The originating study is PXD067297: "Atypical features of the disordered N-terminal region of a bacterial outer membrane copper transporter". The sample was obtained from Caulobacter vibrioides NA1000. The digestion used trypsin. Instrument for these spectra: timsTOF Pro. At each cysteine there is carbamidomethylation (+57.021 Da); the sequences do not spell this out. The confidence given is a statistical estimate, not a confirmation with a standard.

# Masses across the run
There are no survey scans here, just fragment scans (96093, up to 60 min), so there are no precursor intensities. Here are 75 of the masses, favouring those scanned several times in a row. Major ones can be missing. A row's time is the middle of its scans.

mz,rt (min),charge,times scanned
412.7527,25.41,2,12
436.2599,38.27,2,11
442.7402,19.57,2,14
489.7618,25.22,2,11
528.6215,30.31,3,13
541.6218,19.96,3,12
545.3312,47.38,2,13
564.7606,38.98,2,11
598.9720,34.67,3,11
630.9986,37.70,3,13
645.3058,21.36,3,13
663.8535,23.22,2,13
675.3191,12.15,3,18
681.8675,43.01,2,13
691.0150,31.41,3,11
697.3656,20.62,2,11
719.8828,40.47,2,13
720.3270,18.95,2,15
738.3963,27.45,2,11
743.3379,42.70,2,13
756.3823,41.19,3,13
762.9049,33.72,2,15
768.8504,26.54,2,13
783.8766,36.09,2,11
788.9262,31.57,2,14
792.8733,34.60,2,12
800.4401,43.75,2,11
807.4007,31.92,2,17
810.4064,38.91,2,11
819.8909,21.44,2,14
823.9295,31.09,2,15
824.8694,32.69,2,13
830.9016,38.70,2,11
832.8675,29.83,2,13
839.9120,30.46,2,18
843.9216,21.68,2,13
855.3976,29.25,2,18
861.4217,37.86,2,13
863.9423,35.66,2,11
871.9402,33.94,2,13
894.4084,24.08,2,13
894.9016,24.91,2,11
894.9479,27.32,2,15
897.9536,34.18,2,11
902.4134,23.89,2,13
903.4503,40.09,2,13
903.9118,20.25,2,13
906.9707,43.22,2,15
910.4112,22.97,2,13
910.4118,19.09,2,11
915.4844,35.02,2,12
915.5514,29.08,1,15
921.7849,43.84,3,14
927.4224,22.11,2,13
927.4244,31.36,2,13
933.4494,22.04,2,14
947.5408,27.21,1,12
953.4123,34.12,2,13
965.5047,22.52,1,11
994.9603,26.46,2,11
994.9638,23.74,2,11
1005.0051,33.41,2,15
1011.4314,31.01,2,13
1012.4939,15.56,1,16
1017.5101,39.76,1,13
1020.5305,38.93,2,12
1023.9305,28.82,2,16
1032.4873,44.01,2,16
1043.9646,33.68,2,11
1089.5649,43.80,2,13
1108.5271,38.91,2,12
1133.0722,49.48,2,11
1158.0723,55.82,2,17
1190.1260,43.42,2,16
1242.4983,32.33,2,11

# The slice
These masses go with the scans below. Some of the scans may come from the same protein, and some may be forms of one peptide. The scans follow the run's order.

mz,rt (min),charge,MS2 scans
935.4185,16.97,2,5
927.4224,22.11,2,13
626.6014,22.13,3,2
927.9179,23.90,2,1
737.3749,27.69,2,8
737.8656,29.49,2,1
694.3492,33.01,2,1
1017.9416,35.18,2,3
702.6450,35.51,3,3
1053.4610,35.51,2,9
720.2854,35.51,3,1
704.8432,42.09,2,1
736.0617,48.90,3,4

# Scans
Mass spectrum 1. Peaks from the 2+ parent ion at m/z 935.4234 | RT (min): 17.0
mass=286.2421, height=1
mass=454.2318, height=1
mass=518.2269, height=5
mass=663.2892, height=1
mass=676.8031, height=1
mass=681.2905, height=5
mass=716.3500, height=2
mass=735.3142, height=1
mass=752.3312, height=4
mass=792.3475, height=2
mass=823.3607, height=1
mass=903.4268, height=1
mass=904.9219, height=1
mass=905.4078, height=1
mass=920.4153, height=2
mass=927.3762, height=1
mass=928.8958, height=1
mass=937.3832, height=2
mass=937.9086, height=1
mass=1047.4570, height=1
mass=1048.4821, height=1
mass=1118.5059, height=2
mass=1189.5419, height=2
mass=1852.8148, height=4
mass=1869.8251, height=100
Rank 1: LGEAM(+15.99)YAAQQGSAEGGDAK
Match confidence: 0.60
From: Chaperone protein DnaK (dnaK, P20442), if the peptide is right
Fragment annotation: b_5-CH4SO (454.23) | b_5 (518.23) | b_6-H2O (663.29) | y_14(2+) (676.80) | b_6 (681.29) | b_7 (752.33) | b_8 (823.36) | y_11 (1047.46) | y_12 (1118.51) | y_13 (1189.54) | precursor (1869.83)

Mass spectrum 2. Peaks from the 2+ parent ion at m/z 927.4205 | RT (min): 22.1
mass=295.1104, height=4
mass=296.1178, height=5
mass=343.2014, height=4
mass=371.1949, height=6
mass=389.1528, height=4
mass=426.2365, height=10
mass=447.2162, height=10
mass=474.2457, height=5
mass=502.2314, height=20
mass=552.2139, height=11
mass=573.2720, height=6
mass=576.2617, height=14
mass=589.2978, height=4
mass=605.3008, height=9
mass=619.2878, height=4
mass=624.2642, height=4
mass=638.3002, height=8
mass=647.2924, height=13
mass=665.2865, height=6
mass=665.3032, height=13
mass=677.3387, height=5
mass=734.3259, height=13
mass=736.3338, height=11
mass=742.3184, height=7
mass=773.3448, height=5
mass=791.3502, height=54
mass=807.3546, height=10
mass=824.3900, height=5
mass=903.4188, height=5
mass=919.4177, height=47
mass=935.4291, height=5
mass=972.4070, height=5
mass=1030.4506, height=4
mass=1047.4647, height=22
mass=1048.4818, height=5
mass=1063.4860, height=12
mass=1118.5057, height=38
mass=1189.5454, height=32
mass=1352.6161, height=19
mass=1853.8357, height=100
Rank 1: LGEAMYAAQQGSAEGGDAK
Match confidence: 0.99
From: Chaperone protein DnaK (dnaK, P20442)
Fragment annotation: int(MY) (295.11) | b_4 (371.19) | y_5 (447.22) | b_5 (502.23) | y_6 (576.26) | y_7 (647.29) | b_6 (665.30) | y_8 (734.33) | b_7 (736.33) | y_15(2+) (742.32) | y_9-H2O (773.34) | y_9 (791.35) | b_8 (807.35) | y_10 (919.42) | b_9 (935.43) | y_11-NH3 (1030.45) | y_11 (1047.46) | b_10 (1063.49) | y_12 (1118.51) | y_13 (1189.55) | y_14 (1352.62) | precursor (1853.84)

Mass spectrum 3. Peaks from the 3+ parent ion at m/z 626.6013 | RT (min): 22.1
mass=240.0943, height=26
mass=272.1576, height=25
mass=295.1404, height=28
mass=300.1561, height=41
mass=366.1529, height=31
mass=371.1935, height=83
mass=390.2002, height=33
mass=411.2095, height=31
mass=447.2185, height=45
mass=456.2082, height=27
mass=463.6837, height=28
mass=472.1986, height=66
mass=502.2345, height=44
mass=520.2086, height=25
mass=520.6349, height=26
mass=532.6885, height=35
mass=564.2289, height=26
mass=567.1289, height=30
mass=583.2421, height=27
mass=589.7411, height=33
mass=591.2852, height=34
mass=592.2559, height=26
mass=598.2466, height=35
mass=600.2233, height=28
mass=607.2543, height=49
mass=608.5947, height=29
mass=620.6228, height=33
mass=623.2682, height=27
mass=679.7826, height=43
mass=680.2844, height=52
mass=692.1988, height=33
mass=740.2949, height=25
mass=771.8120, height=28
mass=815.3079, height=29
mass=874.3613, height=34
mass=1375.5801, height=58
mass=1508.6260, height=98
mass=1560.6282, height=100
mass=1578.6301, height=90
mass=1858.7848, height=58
Rank 1: LGEAMYAAQQGSAEGGDAK and an aluminium ion in place of three protons (+23.958 Da), position not fixed by the fragments
Match confidence: 0.40
From: Chaperone protein DnaK (dnaK, P20442), if the peptide is right
Fragment annotation: a_3 (272.16) | b_3 (300.16) | b_4 (371.19) | y_4 (390.20) | y_5 (447.22) | y_10-NH3(2+) (463.68) | b_5 (502.23) | y_13-H2O(2+) (598.25) | y_6 (600.22) | y_13(2+) (607.25) | y_14-H2O(2+) (679.78) | y_14-NH3(2+) (680.28) | y_9 (815.31) | y_16-H2O (1560.63) | y_16 (1578.63)

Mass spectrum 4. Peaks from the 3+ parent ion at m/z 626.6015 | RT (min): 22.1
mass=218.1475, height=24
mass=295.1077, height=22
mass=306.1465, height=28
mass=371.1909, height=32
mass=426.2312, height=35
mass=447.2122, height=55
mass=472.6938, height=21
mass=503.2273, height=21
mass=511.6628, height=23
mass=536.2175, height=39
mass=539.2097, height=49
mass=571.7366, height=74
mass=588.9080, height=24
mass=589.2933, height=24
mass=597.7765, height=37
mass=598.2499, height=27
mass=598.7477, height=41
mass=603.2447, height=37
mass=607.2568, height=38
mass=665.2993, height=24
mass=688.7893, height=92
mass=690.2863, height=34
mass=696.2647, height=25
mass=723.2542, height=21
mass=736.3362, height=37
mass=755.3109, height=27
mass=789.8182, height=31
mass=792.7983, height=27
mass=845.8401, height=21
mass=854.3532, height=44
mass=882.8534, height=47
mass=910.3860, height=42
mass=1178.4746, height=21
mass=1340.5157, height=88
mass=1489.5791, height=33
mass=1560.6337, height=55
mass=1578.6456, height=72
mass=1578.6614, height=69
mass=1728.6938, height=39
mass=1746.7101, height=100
Compared with scan 2, this peptide measures about 23.96 Da heavier. Shared peaks include that scan's b_4, b_6, b_7 and y_5.
Rank 1: LGEAMYAAQQGSAEGGDAK with an aluminium ion in place of three protons (+23.958 Da) (unlocalised)
Match confidence: 0.90
From: Chaperone protein DnaK (dnaK, P20442)
Fragment annotation: y_2 (218.15) | int(YAA) (306.15) | b_4 (371.19) | y_5 (447.21) | y_11(2+) (536.22) | y_12(2+) (571.74) | y_18(3+) (588.91) | y_13-H2O(2+) (598.25) | y_13-NH3(2+) (598.75) | y_13(2+) (607.26) | b_6 (665.30) | y_14(2+) (688.79) | b_7 (736.34) | y_16(2+) (789.82) | y_17-NH3(2+) (845.84) | y_17(2+) (854.35) | y_18(2+) (882.85) | y_15-H2O (1489.58) | y_16-H2O (1560.63) | y_16 (1578.65) | y_18-H2O (1746.71)

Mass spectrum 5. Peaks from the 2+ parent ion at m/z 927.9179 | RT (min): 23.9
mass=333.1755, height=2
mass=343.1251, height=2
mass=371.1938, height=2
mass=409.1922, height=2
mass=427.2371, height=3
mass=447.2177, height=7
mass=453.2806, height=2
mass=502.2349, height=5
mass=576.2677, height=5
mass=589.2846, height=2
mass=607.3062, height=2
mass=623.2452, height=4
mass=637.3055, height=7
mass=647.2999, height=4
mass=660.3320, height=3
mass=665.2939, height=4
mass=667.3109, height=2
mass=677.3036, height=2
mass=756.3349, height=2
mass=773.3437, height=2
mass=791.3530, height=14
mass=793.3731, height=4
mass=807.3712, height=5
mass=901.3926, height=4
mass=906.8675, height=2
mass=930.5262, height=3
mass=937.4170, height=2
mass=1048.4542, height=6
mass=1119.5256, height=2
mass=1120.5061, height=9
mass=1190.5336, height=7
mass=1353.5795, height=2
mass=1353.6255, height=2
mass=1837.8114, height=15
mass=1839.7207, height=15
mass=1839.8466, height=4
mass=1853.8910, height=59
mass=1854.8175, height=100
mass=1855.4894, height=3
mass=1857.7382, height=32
Relative to scan 2, the neutral mass is about 0.99 Da heavier. Shared peaks include scan 2's b_4, b_5, b_6, b_8, y_5, y_6, y_7 and y_9. Moved by the same mass: scan 2's y_11 to 1048.45, y_13 to 1190.53.
Rank 1: LGEAMYAAQ(+0.98)QGSAEGGDAK
Match confidence: 0.80
Other possibilities: LGEAMYAAQQ(+0.98)GSAEGGDAK (confidence 0.15)
The peaks do not settle the modification site.
From: Chaperone protein DnaK (dnaK, P20442)
Fragment annotation (best match): y_3 (333.18) | b_4 (371.19) | y_5 (447.22) | b_5 (502.23) | y_6 (576.27) | a_6 (637.31) | y_7 (647.30) | b_6 (665.29) | y_14(2+) (677.30) | y_9-H2O (773.34) | y_9 (791.35) | b_8 (807.37) | y_10-H2O (901.39) | y_11 (1048.45) | y_13 (1190.53) | y_14 (1353.58) | precursor (1854.82)

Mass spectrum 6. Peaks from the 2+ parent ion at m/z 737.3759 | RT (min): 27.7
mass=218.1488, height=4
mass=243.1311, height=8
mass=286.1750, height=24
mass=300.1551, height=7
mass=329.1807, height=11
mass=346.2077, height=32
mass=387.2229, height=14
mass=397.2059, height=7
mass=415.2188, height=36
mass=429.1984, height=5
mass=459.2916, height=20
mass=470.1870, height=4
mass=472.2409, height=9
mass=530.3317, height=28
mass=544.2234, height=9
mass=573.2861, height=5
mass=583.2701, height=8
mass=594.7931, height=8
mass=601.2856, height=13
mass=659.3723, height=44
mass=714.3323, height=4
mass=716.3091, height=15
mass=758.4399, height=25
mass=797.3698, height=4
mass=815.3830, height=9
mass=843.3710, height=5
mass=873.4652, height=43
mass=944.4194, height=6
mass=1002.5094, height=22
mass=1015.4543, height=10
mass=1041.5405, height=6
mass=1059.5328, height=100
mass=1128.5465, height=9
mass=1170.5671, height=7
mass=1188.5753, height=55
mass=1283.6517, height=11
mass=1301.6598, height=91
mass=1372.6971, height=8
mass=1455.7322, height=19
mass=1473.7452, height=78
Rank 1: TALEGEDVEAIQAK
Match confidence: 0.99
From: Chaperone protein DnaK (dnaK, P20442)
Fragment annotation: y_2 (218.15) | b_3 (286.18) | int(LEG) (300.16) | y_3-NH3 (329.18) | y_3 (346.21) | a_4 (387.22) | b_4-H2O (397.21) | b_4 (415.22) | int(LEGE) (429.20) | y_4 (459.29) | b_5 (472.24) | y_5 (530.33) | a_6 (573.29) | b_6-H2O (583.27) | y_11(2+) (594.79) | b_6 (601.29) | y_6 (659.37) | b_7 (716.31) | y_7 (758.44) | b_8-H2O (797.37) | b_8 (815.38) | y_8 (873.47) | b_9 (944.42) | y_9 (1002.51) | b_10 (1015.45) | y_10 (1059.53) | b_11 (1128.55) | y_11-H2O (1170.57) | y_11 (1188.58) | y_12-H2O (1283.65) | y_12 (1301.66) | y_13 (1372.70) | precursor (1473.75)

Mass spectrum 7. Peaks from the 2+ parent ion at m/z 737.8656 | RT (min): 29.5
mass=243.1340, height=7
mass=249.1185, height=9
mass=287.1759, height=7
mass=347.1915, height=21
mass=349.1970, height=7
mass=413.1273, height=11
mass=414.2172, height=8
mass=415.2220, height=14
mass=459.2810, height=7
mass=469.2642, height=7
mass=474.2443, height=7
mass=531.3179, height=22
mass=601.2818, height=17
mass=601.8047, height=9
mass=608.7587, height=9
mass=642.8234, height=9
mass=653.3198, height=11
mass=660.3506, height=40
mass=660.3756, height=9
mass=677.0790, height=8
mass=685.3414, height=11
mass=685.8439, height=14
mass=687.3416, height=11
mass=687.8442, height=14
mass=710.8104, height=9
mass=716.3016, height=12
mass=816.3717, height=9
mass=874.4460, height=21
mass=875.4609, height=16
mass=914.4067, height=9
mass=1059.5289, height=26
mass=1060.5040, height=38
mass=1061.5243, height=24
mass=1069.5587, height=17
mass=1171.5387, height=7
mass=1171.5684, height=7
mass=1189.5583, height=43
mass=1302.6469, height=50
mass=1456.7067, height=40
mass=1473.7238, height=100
Against scan 6, the neutral mass is about 0.98 Da heavier. The peaks in common include scan 6's b_4, b_6 and b_7. Shifted by that mass: scan 6's y_3 to 347.19, y_5 to 531.32, y_6 to 660.35, y_8 to 874.45, y_10 to 1060.50.
Rank 1: TALEGEDVEAIQ(+0.98)AK
Match confidence: 0.95
From: Chaperone protein DnaK (dnaK, P20442)
Fragment annotation: int(LE) (243.13) | y_3 (347.19) | b_4 (415.22) | y_5 (531.32) | b_6 (601.28) | y_12-H2O(2+) (642.82) | y_6 (660.35) | y_13(2+) (687.34) | y_13(2+)+i (687.84) | b_7 (716.30) | y_8 (874.45) | y_10 (1060.50) | y_11-H2O (1171.54) | y_11 (1189.56) | y_12 (1302.65)

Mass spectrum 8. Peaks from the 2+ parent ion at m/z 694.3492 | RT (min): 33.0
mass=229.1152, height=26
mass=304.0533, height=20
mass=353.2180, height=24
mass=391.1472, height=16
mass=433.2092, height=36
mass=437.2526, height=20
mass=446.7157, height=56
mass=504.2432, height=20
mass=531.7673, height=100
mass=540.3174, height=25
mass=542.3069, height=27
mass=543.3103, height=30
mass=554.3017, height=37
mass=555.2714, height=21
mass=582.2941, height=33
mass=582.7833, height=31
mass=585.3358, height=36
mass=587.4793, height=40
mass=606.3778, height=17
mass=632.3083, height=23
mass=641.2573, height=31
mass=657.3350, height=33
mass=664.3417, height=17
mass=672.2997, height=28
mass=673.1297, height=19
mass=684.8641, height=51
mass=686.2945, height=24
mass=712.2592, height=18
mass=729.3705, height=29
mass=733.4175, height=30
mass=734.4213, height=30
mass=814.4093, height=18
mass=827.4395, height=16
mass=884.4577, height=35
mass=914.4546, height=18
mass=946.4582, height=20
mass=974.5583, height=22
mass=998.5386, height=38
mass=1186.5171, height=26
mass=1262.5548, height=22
Rank 1: MMQLGVADPAGAAR
Match confidence: 0.90
From: Major facilitator superfamily transporter (CCNA_03831, A0A0H3CDB1)
Fragment annotation: b_3 (391.15) | y_6 (542.31) | y_12-H2O(2+) (554.30) | y_7 (657.34) | y_9 (827.44) | y_10 (884.46)

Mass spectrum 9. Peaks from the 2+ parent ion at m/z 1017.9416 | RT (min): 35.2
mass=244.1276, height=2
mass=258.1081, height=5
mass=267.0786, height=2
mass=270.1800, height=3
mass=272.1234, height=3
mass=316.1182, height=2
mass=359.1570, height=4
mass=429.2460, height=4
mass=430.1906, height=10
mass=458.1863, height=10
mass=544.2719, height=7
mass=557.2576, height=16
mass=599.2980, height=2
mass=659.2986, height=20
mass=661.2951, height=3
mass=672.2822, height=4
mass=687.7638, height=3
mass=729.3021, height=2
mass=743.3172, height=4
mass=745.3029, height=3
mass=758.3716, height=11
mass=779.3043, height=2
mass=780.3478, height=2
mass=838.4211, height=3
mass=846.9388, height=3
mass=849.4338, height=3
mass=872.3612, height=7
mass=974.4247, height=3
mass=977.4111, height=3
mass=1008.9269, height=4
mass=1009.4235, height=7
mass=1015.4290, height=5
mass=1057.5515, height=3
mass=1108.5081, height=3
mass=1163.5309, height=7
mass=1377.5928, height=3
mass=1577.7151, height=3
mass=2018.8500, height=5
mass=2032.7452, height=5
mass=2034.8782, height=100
Rank 1: ADDGVVDAEFEEVDDNKPA
Match confidence: 0.99
From: Chaperone protein DnaK (dnaK, P20442)
Fragment annotation: int(DGV) (272.12) | y_4 (429.25) | a_5 (430.19) | b_5 (458.19) | y_5 (544.27) | b_6 (557.26) | y_6 (659.30) | b_7 (672.28) | b_8 (743.32) | y_7 (758.37) | y_14-H2O(2+) (780.35) | b_9 (872.36) | precursor-H2O(2+) (1008.93) | precursor-NH3(2+) (1009.42) | y_10 (1163.53) | y_14 (1577.72) | precursor (2034.88)

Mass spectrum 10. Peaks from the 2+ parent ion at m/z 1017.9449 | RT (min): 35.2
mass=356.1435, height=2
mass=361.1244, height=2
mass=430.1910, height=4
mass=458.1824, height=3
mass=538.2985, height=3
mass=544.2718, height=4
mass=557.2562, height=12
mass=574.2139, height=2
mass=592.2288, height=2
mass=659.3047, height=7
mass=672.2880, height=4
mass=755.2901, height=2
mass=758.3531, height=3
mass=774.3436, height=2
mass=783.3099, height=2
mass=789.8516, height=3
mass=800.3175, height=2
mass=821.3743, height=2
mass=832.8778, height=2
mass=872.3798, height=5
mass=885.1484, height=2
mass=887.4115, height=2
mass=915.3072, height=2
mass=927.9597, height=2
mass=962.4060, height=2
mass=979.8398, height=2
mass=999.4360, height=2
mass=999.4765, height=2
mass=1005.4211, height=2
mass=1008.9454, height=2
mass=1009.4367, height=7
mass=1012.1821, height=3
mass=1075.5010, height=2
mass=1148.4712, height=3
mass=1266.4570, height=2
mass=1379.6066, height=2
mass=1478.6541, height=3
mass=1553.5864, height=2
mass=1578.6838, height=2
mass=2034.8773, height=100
Same precursor as scan 9 and at about the same time. Shared peaks include that scan's b_5, b_6, b_7, b_9, y_5 and y_6.
Rank 1: ADDGVVDAEFEEVDDNKPA
Match confidence: 0.90
From: Chaperone protein DnaK (dnaK, P20442)
Fragment annotation: a_5 (430.19) | b_5 (458.18) | y_5 (544.27) | b_6 (557.26) | y_6 (659.30) | b_7 (672.29) | y_7 (758.35) | b_9 (872.38) | y_8 (887.41) | y_9-NH3 (999.44) | precursor-H2O(2+) (1008.95) | precursor-NH3(2+) (1009.44) | b_11 (1148.47) | y_13 (1478.65) | precursor (2034.88)

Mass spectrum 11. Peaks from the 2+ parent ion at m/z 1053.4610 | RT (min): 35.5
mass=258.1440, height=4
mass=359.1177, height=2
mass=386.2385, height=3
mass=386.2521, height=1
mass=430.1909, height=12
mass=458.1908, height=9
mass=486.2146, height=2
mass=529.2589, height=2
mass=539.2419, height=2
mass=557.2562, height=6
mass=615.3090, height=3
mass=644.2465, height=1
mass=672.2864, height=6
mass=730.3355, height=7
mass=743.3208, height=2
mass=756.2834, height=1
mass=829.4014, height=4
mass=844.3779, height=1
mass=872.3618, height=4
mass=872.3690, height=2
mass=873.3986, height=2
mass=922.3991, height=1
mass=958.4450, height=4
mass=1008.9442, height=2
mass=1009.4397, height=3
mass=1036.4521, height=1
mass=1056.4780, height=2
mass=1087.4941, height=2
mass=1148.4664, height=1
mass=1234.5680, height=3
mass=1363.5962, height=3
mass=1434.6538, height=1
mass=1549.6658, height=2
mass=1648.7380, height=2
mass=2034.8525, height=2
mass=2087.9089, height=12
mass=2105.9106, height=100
Relative to scan 10, this peptide measures about 71.03 Da heavier. Shared peaks include that scan's b_5, b_6, b_7, b_9 and b_11. Shifted by that mass: that scan's y_5 to 615.31 (y_6 here), y_6 to 730.34 (y_7 here), y_7 to 829.40 (y_8 here), y_8 to 958.45 (y_9 here), y_13 to 1549.67 (y_14 here).
Rank 1: ADDGVVDAEFEEVDDNKPAA
Match confidence: 0.99
From: Chaperone protein DnaK (dnaK, P20442)
Fragment annotation: y_3 (258.14) | b_4 (359.12) | y_4 (386.24) | a_5 (430.19) | b_5 (458.19) | a_6 (529.26) | b_6-H2O (539.24) | b_6 (557.26) | y_6 (615.31) | b_7 (672.29) | y_7 (730.34) | b_8 (743.32) | y_8 (829.40) | b_9 (872.36) | y_9 (958.45) | b_19(2+) (1008.94) | y_19-NH3(2+) (1009.44) | y_10 (1087.49) | b_11 (1148.47) | y_11 (1234.57) | y_12 (1363.60) | y_13 (1434.65) | y_14 (1549.67) | y_15 (1648.74) | y_19 (2034.85) | precursor (2105.91)

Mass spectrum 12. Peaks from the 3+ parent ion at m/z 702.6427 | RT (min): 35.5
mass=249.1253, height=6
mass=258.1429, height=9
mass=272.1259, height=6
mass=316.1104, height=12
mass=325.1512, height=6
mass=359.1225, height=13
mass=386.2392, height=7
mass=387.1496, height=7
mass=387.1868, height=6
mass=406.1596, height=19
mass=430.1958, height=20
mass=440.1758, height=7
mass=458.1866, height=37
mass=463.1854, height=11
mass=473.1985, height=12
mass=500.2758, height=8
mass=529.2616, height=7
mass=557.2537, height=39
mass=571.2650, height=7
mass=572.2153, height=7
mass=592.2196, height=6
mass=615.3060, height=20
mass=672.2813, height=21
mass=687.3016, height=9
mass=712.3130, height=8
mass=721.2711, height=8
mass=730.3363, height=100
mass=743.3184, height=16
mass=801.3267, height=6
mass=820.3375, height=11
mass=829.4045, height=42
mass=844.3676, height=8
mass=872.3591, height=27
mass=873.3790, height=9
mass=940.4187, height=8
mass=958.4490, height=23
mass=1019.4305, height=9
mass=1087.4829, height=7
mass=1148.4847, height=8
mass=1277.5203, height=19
Same neutral mass as scan 11, at another charge and at about the same time. Shared peaks include scan 11's b_11, y_3, y_4, y_6, y_7, y_8, y_9 and y_10.
Rank 1: ADDGVVDAEFEEVDDNKPAA
Match confidence: 0.99
From: Chaperone protein DnaK (dnaK, P20442)
Fragment annotation: y_3 (258.14) | int(DAE) (316.11) | b_4 (359.12) | y_4 (386.24) | int(DDGV) (387.15) | int(EFE) (406.16) | b_5-H2O (440.18) | b_5 (458.19) | int(DDNK) (473.20) | y_5 (500.28) | a_6 (529.26) | b_6 (557.25) | y_6 (615.31) | b_7 (672.28) | y_7-H2O (712.31) | y_7 (730.34) | b_8 (743.32) | y_8 (829.40) | a_9 (844.37) | b_9 (872.36) | y_9-H2O (940.42) | y_9 (958.45) | b_10 (1019.43) | y_10 (1087.48) | b_11 (1148.48) | b_12 (1277.52)

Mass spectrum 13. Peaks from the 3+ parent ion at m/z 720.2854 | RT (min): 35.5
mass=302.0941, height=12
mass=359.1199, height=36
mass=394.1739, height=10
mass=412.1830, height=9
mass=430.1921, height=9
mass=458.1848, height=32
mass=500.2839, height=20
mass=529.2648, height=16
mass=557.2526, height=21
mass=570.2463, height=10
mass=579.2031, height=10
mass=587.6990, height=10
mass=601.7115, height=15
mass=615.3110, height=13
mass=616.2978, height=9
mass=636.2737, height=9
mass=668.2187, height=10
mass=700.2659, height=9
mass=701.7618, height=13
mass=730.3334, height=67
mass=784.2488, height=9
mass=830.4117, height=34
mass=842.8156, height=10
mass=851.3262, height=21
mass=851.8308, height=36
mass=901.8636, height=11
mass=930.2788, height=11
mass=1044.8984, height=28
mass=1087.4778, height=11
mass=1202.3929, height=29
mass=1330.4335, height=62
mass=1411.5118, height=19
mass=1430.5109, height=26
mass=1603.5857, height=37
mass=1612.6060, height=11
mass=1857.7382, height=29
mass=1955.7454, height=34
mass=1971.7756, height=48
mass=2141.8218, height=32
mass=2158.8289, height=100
Rank 1: ADDGVVDAEFEEVDDNKPAA plus an iron(III) ion in place of three protons (+52.911 Da), site not determined
Match confidence: 0.40
From: Chaperone protein DnaK (dnaK, P20442), if the peptide is right
Fragment annotation: b_3 (302.09) | b_4 (359.12) | a_5 (430.19) | b_5 (458.18) | y_5 (500.28) | a_6 (529.26) | b_6 (557.25) | y_6 (615.31) | y_7 (730.33) | y_15-NH3(2+) (842.82) | y_15(2+) (851.33) | y_15(2+)+i (851.83) | y_10 (1087.48) | b_12 (1330.43) | b_13-H2O (1411.51) | y_17 (1857.74) | y_18-NH3 (1955.75) | precursor (2158.83)

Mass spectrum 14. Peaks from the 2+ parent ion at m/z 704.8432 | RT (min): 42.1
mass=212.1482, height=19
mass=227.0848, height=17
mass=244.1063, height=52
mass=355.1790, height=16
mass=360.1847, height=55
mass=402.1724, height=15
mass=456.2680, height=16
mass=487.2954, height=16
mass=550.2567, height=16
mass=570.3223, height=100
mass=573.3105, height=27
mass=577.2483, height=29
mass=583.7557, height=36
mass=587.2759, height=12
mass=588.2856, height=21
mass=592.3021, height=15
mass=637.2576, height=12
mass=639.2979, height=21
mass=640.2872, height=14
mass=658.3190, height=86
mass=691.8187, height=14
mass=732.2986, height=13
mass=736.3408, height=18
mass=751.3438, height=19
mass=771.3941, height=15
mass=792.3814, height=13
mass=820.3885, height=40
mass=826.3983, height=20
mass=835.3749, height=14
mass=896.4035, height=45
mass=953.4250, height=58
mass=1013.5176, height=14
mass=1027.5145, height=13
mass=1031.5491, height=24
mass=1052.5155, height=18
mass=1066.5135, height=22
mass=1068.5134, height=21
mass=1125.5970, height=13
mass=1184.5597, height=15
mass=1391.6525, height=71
Rank 1: WGVLGFTANQCR
Match confidence: 0.90
From: DUF1131 domain-containing protein (CCNA_00058, A0A0H3C558)
Fragment annotation: b_2 (244.11) | b_4 (456.27) | y_4 (577.25) | y_6-NH3 (732.30) | y_7 (896.40) | y_8 (953.43) | y_9 (1066.51)

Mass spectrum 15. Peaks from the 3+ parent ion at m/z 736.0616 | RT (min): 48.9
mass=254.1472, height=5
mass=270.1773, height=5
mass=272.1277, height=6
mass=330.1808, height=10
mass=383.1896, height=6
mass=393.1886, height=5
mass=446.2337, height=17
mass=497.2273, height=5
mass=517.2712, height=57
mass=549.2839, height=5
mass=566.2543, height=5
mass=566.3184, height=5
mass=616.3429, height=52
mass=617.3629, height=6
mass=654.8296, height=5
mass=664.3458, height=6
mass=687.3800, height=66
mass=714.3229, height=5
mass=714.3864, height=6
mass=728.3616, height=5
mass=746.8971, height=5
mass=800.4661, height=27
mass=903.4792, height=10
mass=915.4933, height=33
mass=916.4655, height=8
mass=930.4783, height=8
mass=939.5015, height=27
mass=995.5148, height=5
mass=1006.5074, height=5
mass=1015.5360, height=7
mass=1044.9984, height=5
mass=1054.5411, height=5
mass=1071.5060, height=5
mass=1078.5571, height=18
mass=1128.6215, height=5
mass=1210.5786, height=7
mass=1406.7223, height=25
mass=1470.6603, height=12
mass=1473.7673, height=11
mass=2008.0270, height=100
Rank 1: VVMAGKPFGQIYDLAVAEAAR
Match confidence: 0.99
From: HAD superfamily sugar phosphatase (CCNA_00742, A0A0H3C7P2)
Fragment annotation: b_3 (330.18) | y_4 (446.23) | y_5 (517.27) | y_6 (616.34) | y_7 (687.38) | y_8 (800.47) | y_17(2+) (903.48) | y_9 (915.49) | y_18-NH3(2+) (930.48) | y_19-H2O(2+) (995.51) | b_10 (1015.54) | y_10 (1078.56) | b_11 (1128.62) | b_13 (1406.72) | y_19 (2008.03)

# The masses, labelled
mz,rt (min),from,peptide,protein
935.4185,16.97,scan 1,LGEAM(+15.99)YAAQQGSAEGGDAK (uncertain),"dnaK, if the peptide is right"
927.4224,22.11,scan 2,LGEAMYAAQQGSAEGGDAK,dnaK
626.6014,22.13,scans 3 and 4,"LGEAMYAAQQGSAEGGDAK plus an aluminium ion in place of three protons (+23.958 Da), site not determined",dnaK
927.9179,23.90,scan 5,LGEAMYAAQ(+0.98)QGSAEGGDAK (site uncertain),dnaK
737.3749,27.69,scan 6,TALEGEDVEAIQAK,dnaK
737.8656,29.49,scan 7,TALEGEDVEAIQ(+0.98)AK,dnaK
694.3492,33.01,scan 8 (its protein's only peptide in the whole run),MMQLGVADPAGAAR,Major facilitator superfamily transporter (A0A0H3CDB1) (rests on one peptide)
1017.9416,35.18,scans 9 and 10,ADDGVVDAEFEEVDDNKPA,dnaK
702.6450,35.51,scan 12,ADDGVVDAEFEEVDDNKPAA,dnaK
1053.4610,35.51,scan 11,ADDGVVDAEFEEVDDNKPAA,dnaK
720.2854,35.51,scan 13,ADDGVVDAEFEEVDDNKPAA with an iron(III) ion in place of three protons (+52.911 Da) (unlocalised) (only a guess),"dnaK, if the peptide is right"
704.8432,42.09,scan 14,WGVLGFTANQCR,DUF1131 domain-containing protein (A0A0H3C558)
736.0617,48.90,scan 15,VVMAGKPFGQIYDLAVAEAAR,HAD superfamily sugar phosphatase (A0A0H3C7P2)

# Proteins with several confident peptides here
- Scans 2, 4, 5, 6, 7, 9, 10, 11 and 12: 4 peptides of Chaperone protein DnaK (dnaK, P20442). These scans cover residues 569-582 and 593-631 of its 631 residues. Scans 1, 3 and 13 may belong here too.